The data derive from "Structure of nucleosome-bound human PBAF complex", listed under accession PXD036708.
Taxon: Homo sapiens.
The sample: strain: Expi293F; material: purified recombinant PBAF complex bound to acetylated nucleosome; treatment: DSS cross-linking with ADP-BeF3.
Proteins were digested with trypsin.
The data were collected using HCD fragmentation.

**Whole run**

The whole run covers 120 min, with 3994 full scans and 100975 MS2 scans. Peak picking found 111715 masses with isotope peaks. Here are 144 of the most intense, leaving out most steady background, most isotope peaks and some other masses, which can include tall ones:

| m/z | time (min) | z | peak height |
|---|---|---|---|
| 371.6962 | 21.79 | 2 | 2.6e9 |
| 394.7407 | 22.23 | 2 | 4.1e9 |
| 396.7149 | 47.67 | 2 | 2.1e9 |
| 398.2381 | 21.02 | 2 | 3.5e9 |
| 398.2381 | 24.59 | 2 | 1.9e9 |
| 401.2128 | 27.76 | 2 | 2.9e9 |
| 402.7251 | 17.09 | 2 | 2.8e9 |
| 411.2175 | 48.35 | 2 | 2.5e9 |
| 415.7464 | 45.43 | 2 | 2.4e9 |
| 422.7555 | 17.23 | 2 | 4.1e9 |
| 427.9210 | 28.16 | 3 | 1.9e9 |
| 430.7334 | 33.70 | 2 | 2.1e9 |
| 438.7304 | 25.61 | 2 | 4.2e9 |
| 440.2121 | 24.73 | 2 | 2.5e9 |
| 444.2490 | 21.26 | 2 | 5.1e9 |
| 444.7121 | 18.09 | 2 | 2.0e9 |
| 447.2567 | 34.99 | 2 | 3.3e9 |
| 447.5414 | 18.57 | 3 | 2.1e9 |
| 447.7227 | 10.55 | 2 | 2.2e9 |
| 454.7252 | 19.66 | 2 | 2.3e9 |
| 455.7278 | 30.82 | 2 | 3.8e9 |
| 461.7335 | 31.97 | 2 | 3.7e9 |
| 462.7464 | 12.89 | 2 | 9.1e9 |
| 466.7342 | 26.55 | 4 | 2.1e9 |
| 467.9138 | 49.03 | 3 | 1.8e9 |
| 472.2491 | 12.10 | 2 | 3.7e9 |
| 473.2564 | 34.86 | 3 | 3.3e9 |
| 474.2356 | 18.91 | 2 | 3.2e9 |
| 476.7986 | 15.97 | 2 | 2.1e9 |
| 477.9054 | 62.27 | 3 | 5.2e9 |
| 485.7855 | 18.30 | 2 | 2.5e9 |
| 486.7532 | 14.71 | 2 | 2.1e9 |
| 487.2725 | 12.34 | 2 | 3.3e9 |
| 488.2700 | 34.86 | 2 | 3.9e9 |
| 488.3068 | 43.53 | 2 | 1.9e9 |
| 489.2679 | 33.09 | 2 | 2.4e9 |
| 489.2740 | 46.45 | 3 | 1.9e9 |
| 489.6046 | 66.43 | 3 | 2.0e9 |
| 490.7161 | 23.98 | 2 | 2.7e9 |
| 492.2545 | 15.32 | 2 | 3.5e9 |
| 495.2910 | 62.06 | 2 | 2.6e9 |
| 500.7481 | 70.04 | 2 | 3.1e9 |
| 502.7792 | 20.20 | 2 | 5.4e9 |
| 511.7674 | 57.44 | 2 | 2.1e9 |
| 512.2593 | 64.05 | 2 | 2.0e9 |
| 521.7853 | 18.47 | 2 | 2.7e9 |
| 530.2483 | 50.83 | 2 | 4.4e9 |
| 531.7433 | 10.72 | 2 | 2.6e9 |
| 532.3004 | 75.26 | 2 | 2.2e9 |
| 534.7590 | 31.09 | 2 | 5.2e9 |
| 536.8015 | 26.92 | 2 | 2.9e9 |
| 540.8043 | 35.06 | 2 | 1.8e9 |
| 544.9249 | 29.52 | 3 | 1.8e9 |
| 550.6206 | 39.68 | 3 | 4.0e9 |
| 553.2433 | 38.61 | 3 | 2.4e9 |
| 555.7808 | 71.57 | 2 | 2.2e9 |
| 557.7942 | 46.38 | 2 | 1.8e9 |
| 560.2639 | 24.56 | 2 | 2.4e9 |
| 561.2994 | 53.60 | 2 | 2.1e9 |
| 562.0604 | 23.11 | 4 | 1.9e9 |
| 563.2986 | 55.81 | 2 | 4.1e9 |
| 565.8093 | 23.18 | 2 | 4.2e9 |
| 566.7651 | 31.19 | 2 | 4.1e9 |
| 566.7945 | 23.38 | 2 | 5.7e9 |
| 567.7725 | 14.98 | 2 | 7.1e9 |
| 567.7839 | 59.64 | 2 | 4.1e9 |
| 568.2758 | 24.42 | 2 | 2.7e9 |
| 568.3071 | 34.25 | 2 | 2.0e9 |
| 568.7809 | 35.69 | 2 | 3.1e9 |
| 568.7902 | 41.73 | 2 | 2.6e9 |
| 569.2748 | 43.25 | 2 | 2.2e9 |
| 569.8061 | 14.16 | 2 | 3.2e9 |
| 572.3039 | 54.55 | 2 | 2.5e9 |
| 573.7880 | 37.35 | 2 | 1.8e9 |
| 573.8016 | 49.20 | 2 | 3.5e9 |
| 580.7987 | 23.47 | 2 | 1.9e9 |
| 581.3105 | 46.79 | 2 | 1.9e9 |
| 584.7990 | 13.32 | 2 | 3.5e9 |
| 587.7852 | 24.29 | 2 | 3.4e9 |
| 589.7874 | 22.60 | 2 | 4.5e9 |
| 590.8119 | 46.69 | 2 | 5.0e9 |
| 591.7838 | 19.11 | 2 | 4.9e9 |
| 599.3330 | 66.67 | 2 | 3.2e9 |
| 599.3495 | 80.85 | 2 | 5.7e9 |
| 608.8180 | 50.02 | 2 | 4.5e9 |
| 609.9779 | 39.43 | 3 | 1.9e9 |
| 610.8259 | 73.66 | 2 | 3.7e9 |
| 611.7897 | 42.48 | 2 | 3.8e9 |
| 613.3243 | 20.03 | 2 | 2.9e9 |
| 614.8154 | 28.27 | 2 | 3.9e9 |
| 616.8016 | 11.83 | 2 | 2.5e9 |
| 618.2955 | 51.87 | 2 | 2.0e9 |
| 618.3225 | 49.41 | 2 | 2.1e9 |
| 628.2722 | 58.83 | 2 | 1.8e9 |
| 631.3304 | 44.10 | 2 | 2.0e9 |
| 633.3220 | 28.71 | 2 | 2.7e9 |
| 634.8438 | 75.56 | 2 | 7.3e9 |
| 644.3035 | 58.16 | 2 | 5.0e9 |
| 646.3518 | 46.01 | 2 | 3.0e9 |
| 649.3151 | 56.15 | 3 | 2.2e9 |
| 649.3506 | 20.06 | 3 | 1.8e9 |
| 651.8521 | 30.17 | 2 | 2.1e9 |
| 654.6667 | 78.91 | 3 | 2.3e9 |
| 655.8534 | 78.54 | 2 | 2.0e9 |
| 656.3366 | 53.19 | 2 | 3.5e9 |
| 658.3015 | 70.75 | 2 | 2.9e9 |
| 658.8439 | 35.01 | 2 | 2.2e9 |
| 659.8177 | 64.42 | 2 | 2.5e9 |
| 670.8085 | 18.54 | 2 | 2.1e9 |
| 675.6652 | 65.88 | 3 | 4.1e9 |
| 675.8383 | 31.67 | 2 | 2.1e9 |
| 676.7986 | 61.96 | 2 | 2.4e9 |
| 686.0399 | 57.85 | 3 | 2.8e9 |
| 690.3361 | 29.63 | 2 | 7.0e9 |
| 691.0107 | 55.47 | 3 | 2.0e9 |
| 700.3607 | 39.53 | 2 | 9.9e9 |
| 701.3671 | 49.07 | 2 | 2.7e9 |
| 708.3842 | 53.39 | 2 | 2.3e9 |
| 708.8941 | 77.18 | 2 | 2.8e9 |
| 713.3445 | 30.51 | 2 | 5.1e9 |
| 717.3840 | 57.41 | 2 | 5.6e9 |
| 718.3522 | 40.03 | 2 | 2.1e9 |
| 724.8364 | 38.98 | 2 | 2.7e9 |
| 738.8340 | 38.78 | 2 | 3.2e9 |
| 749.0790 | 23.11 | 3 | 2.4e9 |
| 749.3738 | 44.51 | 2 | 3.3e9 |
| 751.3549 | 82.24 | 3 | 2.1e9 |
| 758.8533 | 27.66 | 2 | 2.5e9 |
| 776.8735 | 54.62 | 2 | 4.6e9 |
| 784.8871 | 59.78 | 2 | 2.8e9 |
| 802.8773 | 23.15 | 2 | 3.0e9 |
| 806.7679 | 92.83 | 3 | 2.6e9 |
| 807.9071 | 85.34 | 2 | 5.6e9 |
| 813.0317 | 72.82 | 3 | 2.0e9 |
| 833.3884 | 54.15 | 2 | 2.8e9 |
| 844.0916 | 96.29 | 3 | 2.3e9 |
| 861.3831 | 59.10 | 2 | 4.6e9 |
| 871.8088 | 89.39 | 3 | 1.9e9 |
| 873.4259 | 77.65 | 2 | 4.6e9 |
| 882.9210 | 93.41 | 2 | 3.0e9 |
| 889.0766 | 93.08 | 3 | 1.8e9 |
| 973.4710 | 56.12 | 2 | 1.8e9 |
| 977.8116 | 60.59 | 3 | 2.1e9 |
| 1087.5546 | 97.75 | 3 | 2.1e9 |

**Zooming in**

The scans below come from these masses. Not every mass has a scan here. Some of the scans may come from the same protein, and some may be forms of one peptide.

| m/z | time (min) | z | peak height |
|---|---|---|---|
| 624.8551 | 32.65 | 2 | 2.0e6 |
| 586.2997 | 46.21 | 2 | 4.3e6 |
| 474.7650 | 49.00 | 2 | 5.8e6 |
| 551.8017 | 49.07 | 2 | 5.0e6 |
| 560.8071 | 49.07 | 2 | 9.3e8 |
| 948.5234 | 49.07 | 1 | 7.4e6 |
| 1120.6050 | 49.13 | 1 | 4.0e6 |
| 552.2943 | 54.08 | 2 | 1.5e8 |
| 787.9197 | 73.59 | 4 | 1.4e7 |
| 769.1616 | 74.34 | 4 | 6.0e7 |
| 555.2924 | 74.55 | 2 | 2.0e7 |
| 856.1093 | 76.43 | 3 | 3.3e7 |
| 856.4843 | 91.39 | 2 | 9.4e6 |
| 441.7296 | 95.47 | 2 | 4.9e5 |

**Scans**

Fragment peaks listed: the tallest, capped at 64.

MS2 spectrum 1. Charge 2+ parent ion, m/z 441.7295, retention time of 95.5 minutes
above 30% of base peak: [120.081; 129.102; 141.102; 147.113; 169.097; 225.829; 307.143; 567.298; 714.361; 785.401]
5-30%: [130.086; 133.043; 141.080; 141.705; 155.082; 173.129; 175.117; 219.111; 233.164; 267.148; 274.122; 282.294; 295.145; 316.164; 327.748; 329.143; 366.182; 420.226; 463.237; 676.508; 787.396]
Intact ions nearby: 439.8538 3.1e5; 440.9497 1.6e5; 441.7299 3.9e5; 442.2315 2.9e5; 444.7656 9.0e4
Peaks accounted for:
147.113,y1
307.143,y2
420.226,y3
567.298,y4
714.361,y5
785.401,y6
169.097,b2
316.164,b3
463.237,b4
129.102,y1-H2O
130.086,y1-NH3
141.102,a2
219.111,internal-AF
267.148,internal-FF-CO
274.122,internal-LC(cam)
295.145,internal-FF
366.182,internal-AFF
120.081,immonium F
133.043,immonium C(cam)
Candidate: PAFFLC(cam)K
Confidence: confident, 99%

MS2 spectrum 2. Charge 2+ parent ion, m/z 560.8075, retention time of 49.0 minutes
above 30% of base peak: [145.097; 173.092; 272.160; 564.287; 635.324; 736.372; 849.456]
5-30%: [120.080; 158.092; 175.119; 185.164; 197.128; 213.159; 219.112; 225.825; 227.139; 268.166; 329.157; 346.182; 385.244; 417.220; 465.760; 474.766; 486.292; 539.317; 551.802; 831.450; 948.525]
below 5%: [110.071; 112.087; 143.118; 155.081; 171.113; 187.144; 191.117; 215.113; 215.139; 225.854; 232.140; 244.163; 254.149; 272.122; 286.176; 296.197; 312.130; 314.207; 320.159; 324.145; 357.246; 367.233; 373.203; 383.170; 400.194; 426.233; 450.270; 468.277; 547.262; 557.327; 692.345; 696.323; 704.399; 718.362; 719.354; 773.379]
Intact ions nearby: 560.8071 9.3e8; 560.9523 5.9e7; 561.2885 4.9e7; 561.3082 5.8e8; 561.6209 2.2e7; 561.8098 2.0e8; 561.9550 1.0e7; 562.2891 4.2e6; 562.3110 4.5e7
Peaks accounted for:
175.119,y1
232.140,y2
346.182,y3
417.220,y4
564.287,y5
635.324,y6
736.372,y7
849.456,y8
948.525,y9
474.766,y9++
173.092,b2
272.160,b3
385.244,b4
486.292,b5
557.327,b6
704.399,b7
158.092,y1-NH3
215.113,y2-NH3
329.157,y3-NH3
400.194,y4-NH3
547.262,y5-NH3
718.362,y7-H2O
831.450,y8-H2O
465.760,y9-H2O++
155.081,b2-H2O
254.149,b3-H2O
367.233,b4-H2O
468.277,b5-H2O
539.317,b6-H2O
145.097,a2
244.163,a3
357.246,a4
551.802,precursor-H2O++
143.118,internal-AV-CO
171.113,internal-AV
185.164,internal-VL-CO
187.144,internal-LT-CO
191.117,internal-AF-CO
197.128,internal-LT-H2O
213.159,internal-VL
215.139,internal-LT
219.112,internal-AF
268.166,internal-LTA-H2O
286.176,internal-LTA
296.197,internal-VLT-H2O
314.207,internal-VLT
320.159,internal-TAF
112.087,immonium R-NH3
120.080,immonium F
Candidate: TAVLTAFANGR
Confidence: confident, 99%

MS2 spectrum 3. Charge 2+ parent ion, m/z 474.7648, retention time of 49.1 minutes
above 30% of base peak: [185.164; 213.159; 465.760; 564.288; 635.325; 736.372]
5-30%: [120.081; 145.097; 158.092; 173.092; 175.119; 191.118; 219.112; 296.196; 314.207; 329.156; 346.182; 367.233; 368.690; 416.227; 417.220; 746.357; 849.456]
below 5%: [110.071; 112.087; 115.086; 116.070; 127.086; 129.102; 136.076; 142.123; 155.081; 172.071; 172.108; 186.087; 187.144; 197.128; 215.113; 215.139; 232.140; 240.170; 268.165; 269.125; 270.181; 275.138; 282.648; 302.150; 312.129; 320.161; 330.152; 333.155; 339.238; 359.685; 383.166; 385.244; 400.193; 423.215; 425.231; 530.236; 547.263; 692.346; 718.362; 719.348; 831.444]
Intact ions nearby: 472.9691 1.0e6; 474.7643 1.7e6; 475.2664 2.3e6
Compared with scan 2, this peptide measures about 172.09 Da lighter. Recurring here: scan 2's y1, y2, y3, y4, y5, y6, y7 and y8. Shifted by that mass: scan 2's b4 to 213.159 (b2 here), b5 to 314.207 (b3 here), b6 to 385.244 (b4 here).
Peaks accounted for:
175.119,y1
232.140,y2
346.182,y3
417.220,y4
564.288,y5
282.648,y5++
635.325,y6
736.372,y7
368.690,y7++
849.456,y8
425.231,y8++
213.159,b2
314.207,b3
385.244,b4
158.092,y1-NH3
215.113,y2-NH3
329.156,y3-NH3
400.193,y4-NH3
547.263,y5-NH3
718.362,y7-H2O
719.348,y7-NH3
359.685,y7-H2O++
831.444,y8-H2O
416.227,y8-H2O++
296.196,b3-H2O
367.233,b4-H2O
185.164,a2
465.760,precursor-H2O++
145.097,internal-TA-CO
155.081,internal-TA-H2O
172.071,internal-NG
173.092,internal-TA
186.087,internal-AN
187.144,internal-LT-CO
191.118,internal-AF-CO
197.128,internal-LT-H2O
215.139,internal-LT
219.112,internal-AF
302.150,internal-TAF-H2O
320.161,internal-TAF
333.155,internal-FAN
112.087,immonium R-NH3
120.081,immonium F
Candidate: VLTAFANGR
Confidence: confident, 99%

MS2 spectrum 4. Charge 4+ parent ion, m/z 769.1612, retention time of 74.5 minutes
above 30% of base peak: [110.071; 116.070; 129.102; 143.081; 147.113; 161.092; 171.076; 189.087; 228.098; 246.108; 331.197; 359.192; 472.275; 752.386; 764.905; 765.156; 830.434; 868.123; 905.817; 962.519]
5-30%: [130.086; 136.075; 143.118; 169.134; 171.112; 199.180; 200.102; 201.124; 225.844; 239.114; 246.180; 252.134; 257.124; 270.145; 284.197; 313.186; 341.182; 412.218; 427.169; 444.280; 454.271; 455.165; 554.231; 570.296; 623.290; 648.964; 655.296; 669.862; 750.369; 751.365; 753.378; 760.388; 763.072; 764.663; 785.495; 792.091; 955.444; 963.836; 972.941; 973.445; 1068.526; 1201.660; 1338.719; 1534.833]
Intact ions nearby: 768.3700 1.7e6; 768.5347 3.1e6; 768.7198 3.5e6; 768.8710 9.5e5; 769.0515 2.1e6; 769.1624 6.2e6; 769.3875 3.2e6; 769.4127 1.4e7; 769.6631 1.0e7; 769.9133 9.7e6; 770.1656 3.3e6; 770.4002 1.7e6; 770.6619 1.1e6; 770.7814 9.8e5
Peaks accounted for:
147.113,y1
246.180,y2
785.495,y7
1201.660,y11
1338.719,y12
669.862,y12++
1534.833,y14
763.072,y22+++
792.091,y23+++
830.434,y24+++
868.123,y25+++
905.817,y26+++
962.519,y28+++
189.087,b2
246.108,b3
359.192,b4
472.275,b5
129.102,y1-H2O
130.086,y1-NH3
171.076,b2-H2O
228.098,b3-H2O
341.182,b4-H2O
454.271,b5-H2O
161.092,a2
331.197,a4
444.280,a5
764.663,precursor-H2O++++
764.905,precursor-NH3++++
143.118,internal-GL-CO
171.112,internal-GL
239.114,internal-TH
257.124,internal-QQ
284.197,internal-GLI
455.165,internal-HD(-h2o)GY
110.071,immonium H
136.075,immonium Y
765.156,precursor-NH3++++ isotope
Candidate: STGLILDSGATHTTAIPVHD(-h2o)GYVLQQGIVK
Confidence: doubtful, 35%
Next best: other, leaning, 65%

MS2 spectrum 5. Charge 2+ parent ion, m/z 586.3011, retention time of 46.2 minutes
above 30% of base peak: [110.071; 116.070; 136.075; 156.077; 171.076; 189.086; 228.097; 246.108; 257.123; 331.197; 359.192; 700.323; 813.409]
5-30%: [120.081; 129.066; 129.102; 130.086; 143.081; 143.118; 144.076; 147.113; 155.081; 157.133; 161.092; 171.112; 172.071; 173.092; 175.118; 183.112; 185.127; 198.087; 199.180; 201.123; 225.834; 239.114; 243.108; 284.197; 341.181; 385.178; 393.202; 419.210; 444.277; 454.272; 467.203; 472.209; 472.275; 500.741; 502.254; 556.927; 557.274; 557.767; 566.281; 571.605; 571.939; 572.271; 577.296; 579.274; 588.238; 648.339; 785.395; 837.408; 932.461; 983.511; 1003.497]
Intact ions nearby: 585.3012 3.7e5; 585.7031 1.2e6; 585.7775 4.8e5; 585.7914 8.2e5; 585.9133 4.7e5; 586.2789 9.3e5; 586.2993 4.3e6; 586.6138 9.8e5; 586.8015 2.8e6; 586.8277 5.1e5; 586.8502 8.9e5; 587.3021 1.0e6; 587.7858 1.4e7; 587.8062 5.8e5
Peaks accounted for:
156.077,y1
257.123,y2
385.178,y4
472.209,y5
700.323,y7
813.409,y8
983.511,y10
189.086,b2
246.108,b3
359.192,b4
472.275,b5
239.114,y2-H2O
171.076,b2-H2O
228.097,b3-H2O
341.181,b4-H2O
454.272,b5-H2O
161.092,a2
331.197,a4
444.277,a5
577.296,precursor-H2O++
129.066,internal-GA
143.118,internal-GL-CO
155.081,internal-AT-H2O
171.112,internal-GL
173.092,internal-AT
284.197,internal-GLI
110.071,immonium H
Candidate: STGLILDSGATH
Confidence: confident, 99%

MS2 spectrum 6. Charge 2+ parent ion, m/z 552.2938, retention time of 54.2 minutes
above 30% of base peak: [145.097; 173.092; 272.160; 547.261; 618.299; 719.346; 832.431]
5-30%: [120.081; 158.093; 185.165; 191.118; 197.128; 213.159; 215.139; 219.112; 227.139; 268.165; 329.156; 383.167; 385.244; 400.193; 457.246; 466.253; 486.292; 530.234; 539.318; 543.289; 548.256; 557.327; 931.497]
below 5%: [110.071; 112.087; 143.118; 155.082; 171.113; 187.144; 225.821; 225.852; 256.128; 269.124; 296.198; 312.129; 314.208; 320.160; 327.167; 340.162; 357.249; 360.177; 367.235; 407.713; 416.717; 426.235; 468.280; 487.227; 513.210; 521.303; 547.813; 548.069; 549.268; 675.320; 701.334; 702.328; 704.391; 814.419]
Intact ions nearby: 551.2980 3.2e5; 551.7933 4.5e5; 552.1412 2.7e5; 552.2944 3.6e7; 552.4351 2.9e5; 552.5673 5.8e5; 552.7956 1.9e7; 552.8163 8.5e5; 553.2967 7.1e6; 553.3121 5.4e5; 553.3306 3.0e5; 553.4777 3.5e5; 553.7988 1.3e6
Against scan 2, the neutral mass is about 17.03 Da lighter. Recurring here: scan 2's b2, b3, b4, b5, b6 and b7. Shifted by that mass: that scan's y3 to 329.156, y4 to 400.193, y5 to 547.261, y6 to 618.299, y7 to 719.346.
Peaks accounted for:
329.156,y3
400.193,y4
547.261,y5
618.299,y6
719.346,y7
360.177,y7++
832.431,y8
416.717,y8++
931.497,y9
466.253,y9++
173.092,b2
272.160,b3
385.244,b4
486.292,b5
557.327,b6
704.391,b7
158.093,y1-NH3
312.129,y3-NH3
383.167,y4-NH3
530.234,y5-NH3
701.334,y7-H2O
814.419,y8-H2O
407.713,y8-H2O++
457.246,y9-H2O++
155.082,b2-H2O
367.235,b4-H2O
468.280,b5-H2O
539.318,b6-H2O
145.097,a2
357.249,a4
543.289,precursor-H2O++
143.118,internal-AV-CO
171.113,internal-AV
185.165,internal-VL-CO
187.144,internal-LT-CO
191.118,internal-AF-CO
197.128,internal-LT-H2O
213.159,internal-VL
215.139,internal-LT
219.112,internal-AF
296.198,internal-VLT-H2O
314.208,internal-VLT
320.160,internal-TAF
112.087,immonium R-NH3
120.081,immonium F
Candidate: TAVLTAFAN(-nh3)GR
Confidence: leaning, 65%
Next best: other, doubtful, 35%

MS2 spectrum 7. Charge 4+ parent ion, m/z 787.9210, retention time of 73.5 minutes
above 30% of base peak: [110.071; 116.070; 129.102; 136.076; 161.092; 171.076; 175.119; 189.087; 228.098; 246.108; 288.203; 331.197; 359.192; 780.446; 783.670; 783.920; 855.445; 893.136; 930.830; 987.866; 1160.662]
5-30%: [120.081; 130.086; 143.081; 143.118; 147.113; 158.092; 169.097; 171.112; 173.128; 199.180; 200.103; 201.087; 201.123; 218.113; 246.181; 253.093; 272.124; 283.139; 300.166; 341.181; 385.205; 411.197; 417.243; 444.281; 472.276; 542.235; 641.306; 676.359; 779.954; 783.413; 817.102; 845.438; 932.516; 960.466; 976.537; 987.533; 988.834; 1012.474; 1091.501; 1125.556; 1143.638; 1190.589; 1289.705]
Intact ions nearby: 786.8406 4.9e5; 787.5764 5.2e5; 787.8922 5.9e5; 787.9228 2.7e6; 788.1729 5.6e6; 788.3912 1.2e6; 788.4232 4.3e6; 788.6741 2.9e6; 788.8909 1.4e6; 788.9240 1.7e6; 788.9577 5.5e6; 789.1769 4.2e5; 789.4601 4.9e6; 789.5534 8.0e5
Peaks accounted for:
147.113,y1
246.181,y2
817.102,y23+++
855.445,y24+++
893.136,y25+++
930.830,y26+++
987.533,y28+++
189.087,b2
246.108,b3
359.192,b4
472.276,b5
129.102,y1-H2O
130.086,y1-NH3
171.076,b2-H2O
228.098,b3-H2O
341.181,b4-H2O
161.092,a2
218.113,a3
331.197,a4
444.281,a5
783.413,precursor-H2O++++
783.670,precursor-NH3++++
143.118,internal-GL-CO
171.112,internal-GL
411.197,internal-ATHT
110.071,immonium H
136.076,immonium Y
783.920,precursor-NH3++++ isotope
987.866,y28+++ isotope
Candidate: STGLILDSGATHTTAIPVH(cam)DGYVLQQGIVK
Confidence: doubtful, 15%
Next best: STGLILDSGATH(cam)TTAIPVHDGYVLQQGIVK, doubtful, 15%; other, leaning, 70%

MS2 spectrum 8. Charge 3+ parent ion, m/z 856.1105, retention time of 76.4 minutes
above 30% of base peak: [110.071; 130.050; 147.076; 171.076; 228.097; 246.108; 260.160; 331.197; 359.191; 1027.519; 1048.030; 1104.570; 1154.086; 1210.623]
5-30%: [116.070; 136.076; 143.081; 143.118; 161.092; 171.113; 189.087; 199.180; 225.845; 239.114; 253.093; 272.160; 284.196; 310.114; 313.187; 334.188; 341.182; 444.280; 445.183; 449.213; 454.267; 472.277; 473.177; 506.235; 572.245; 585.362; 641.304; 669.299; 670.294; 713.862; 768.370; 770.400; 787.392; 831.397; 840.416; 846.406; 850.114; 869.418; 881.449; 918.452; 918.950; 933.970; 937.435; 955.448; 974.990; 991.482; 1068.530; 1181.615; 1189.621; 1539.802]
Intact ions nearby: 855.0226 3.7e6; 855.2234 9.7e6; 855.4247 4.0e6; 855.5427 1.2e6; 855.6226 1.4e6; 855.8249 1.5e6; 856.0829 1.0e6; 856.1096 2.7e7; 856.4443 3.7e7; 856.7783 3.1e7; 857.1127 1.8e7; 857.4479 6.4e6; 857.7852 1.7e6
Compared with scan 5, this peptide measures about 1394.72 Da heavier. Shared peaks include scan 5's b2, b3, b4 and b5.
Peaks accounted for:
147.076,y1
260.160,y2
831.397,y7
1027.519,y9
933.970,y18++
991.482,y19++
1048.030,y20++
1189.621,y23++
189.087,b2
246.108,b3
359.191,b4
472.277,b5
585.362,b6
713.862,b15++
1539.802,b16
770.400,b16++
1154.086,b23++
1210.623,b24++
130.050,y1-NH3
881.449,y17-H2O++
171.076,b2-H2O
228.097,b3-H2O
341.182,b4-H2O
454.267,b5-H2O
161.092,a2
331.197,a4
444.280,a5
143.118,internal-GL-CO
171.113,internal-GL
239.114,internal-TH
253.093,internal-HD
272.160,internal-TGL
284.196,internal-GLI
310.114,internal-HDG
334.188,internal-PVH
449.213,internal-PVHD
473.177,internal-HDGY
506.235,internal-PVHDG
669.299,internal-PVHDGY
110.071,immonium H
136.076,immonium Y
Candidate: STGLILDSGATHTTAIPVHDGYVLQ
Confidence: confident, 99%

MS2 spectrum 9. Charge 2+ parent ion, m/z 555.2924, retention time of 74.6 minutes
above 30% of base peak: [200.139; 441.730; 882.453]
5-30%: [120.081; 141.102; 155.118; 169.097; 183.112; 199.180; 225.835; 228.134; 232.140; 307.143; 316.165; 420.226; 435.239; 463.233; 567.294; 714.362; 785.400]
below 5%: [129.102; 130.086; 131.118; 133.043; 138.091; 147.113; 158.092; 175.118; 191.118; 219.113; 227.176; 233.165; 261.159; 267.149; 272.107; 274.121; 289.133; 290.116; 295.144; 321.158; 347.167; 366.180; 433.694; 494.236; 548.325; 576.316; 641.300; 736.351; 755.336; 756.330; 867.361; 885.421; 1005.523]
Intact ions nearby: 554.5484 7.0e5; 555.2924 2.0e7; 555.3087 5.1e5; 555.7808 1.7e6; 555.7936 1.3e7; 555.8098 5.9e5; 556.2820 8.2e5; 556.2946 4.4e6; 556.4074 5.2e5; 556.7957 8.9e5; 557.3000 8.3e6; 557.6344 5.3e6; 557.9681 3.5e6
Compared with scan 1, this peptide measures about 227.13 Da heavier. Recurring here: that scan's y1, y2, y3, y4, y5 and y6.
Peaks accounted for:
147.113,y1
307.143,y2
420.226,y3
567.294,y4
714.362,y5
785.400,y6
882.453,y7
441.730,y7++
228.134,b2
129.102,y1-H2O
130.086,y1-NH3
289.133,y2-H2O
290.116,y2-NH3
200.139,a2
141.102,internal-PA-CO
169.097,internal-PA
191.118,internal-AF-CO
219.113,internal-AF
233.165,internal-FL-CO
261.159,internal-FL
267.149,internal-FF-CO
274.121,internal-LC(cam)
295.144,internal-FF
316.165,internal-PAF
366.180,internal-AFF
463.233,internal-PAFF
576.316,internal-PAFFL
736.351,internal-PAFFLC(cam)
120.081,immonium F
133.043,immonium C(cam)
Candidate: NIPAFFLC(cam)K
Confidence: confident, 99%

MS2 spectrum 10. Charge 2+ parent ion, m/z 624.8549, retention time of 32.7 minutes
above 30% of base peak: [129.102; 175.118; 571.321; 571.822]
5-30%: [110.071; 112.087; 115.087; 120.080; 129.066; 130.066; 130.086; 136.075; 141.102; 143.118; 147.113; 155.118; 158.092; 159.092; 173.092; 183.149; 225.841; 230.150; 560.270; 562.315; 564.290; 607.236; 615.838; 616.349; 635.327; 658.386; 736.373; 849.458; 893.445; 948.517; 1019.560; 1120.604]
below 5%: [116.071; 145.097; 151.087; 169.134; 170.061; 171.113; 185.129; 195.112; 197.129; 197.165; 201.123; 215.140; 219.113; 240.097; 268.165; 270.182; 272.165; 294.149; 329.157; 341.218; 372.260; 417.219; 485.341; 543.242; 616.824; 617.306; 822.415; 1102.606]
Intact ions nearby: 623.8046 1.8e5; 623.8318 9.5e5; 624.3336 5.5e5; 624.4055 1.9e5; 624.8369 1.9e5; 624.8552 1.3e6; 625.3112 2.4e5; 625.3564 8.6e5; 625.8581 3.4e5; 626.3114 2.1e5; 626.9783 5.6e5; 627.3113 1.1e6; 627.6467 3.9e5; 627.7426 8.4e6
Compared with scan 2, this peptide measures about 128.09 Da heavier. The peaks in common include scan 2's y1, y4, y5, y6, y7, y8 and y9.
Peaks accounted for:
175.118,y1
417.219,y4
564.290,y5
635.327,y6
736.373,y7
849.458,y8
948.517,y9
1019.560,y10
1120.604,y11
230.150,b2
158.092,y1-NH3
329.157,y3-NH3
1102.606,y11-H2O
616.349,precursor-NH3++
112.087,immonium R-NH3
120.080,immonium F
Candidate: KTAVLTAFANGR
Confidence: confident, 99%

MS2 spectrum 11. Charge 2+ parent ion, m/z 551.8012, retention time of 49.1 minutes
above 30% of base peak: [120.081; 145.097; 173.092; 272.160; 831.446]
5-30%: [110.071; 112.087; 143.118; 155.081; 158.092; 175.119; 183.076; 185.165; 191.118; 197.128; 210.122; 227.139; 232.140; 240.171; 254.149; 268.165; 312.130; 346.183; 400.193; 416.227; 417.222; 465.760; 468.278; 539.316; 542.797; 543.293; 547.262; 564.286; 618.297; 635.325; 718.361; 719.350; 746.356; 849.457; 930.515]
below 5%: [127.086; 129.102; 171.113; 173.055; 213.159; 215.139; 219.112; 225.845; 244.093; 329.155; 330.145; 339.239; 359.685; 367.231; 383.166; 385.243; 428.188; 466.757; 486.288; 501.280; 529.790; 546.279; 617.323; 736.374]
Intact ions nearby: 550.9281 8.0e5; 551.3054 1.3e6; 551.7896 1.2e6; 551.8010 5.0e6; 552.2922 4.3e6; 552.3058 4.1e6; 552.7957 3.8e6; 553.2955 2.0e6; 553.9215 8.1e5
Compared with scan 2, the neutral mass is about 18.01 Da lighter. Recurring here: that scan's b3, b4, y1, y2, y3, y4, y5 and y6. Moved by the same mass: scan 2's b5 to 468.278, b6 to 539.316, y7 to 718.361, y8 to 831.446, y9 to 930.515.
Peaks accounted for:
175.119,y1
232.140,y2
346.183,y3
417.222,y4
564.286,y5
635.325,y6
718.361,y7
359.685,y7++
831.446,y8
416.227,y8++
930.515,y9
465.760,y9++
501.280,y10++
173.092,b2
272.160,b3
385.243,b4
468.278,b5
539.316,b6
158.092,y1-NH3
329.155,y3-NH3
400.193,y4-NH3
547.262,y5-NH3
618.297,y6-NH3
155.081,b2-H2O
254.149,b3-H2O
367.231,b4-H2O
145.097,a2
542.797,precursor-H2O++
543.293,precursor-NH3++
143.118,internal-AV-CO
171.113,internal-AV
185.165,internal-VL-CO
191.118,internal-AF-CO
197.128,internal-LT(-h2o)
213.159,internal-VL
219.112,internal-AF
268.165,internal-LT(-h2o)A
112.087,immonium R-NH3
120.081,immonium F
Candidate: TAVLT(-h2o)AFANGR
Confidence: fairly confident, 90%

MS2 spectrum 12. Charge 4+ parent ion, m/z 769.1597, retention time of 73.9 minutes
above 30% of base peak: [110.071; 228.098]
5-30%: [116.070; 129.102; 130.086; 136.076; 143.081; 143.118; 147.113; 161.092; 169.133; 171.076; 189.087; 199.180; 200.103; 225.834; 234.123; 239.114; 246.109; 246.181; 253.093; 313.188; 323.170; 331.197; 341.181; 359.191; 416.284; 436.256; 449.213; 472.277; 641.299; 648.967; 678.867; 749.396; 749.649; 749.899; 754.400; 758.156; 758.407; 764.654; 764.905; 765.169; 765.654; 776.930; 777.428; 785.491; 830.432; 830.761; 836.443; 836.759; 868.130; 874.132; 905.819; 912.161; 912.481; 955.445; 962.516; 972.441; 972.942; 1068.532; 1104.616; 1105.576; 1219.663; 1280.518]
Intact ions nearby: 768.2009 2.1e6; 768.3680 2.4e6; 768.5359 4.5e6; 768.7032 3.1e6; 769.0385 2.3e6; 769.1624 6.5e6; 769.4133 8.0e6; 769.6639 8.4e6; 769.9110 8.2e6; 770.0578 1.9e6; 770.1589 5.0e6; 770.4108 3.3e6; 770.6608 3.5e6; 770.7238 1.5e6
Peaks accounted for:
147.113,y1
246.181,y2
416.284,y4
785.491,y7
1219.663,y11
678.867,y12++
776.930,y14++
830.432,y24+++
868.130,y25+++
905.819,y26+++
962.516,y28+++
189.087,b2
246.109,b3
359.191,b4
472.277,b5
129.102,y1-H2O
130.086,y1-NH3
171.076,b2-H2O
228.098,b3-H2O
341.181,b4-H2O
161.092,a2
331.197,a4
764.654,precursor-H2O++++
764.905,precursor-NH3++++
239.114,internal-TH
253.093,internal-HD
449.213,internal-PVHD
110.071,immonium H
136.076,immonium Y
777.428,y14++ isotope
830.761,y24+++ isotope
Candidate: STGLILD(-h2o)SGATHTTAIPVHDGYVLQQGIVK
Confidence: doubtful, 10%
Next best: STGLILDSGAT(-h2o)HTTAIPVHDGYVLQQGIVK, doubtful, 5%; STGLILDSGATHT(-h2o)TAIPVHDGYVLQQGIVK, doubtful, 5%; STGLILDSGATHTT(-h2o)AIPVHDGYVLQQGIVK, doubtful, 5%; other, leaning, 75%

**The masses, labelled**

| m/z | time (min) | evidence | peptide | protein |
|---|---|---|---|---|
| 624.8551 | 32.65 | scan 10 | KTAVLTAFANGR | ACTL6A (or a close relative) |
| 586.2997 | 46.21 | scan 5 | STGLILDSGATH | ACTL6A |
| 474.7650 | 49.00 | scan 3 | VLTAFANGR | ACTL6A (or a close relative) |
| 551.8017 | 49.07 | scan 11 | TAVLT(-h2o)AFANGR | ACTL6A (or a close relative) |
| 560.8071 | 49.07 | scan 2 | TAVLTAFANGR | ACTL6A (or a close relative) |
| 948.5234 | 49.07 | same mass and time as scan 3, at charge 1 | VLTAFANGR | ACTL6A (or a close relative) |
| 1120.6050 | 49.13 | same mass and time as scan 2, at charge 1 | TAVLTAFANGR | ACTL6A (or a close relative) |
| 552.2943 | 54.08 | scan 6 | TAVLTAFAN(-nh3)GR (uncertain) | ACTL6A (or a close relative), if the peptide is right |
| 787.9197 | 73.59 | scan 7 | STGLILDSGATHTTAIPVH(cam)DGYVLQQGIVK (only a guess) | ACTL6A, if the peptide is right |
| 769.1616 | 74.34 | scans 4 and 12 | STGLILDSGATHTTAIPVHD(-h2o)GYVLQQGIVK (only a guess) | ACTL6A, if the peptide is right |
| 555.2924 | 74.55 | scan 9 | NIPAFFLC(cam)K | ACTL6A (or a close relative) |
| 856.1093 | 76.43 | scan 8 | STGLILDSGATHTTAIPVHDGYVLQ | ACTL6A |
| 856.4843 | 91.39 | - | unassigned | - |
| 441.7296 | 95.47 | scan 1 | PAFFLC(cam)K | ACTL6A (or a close relative) |

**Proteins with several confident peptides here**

- Scans 1, 2, 3, 5, 8, 9, 10 and 11: 7 peptides of Actin-like protein 6A (ACTL6A, O96019). These scans cover residues 145-189 of its 429 residues. 5 of the peptides could also come from a close relative. Scans 4, 6, 7 and 12 may belong here too.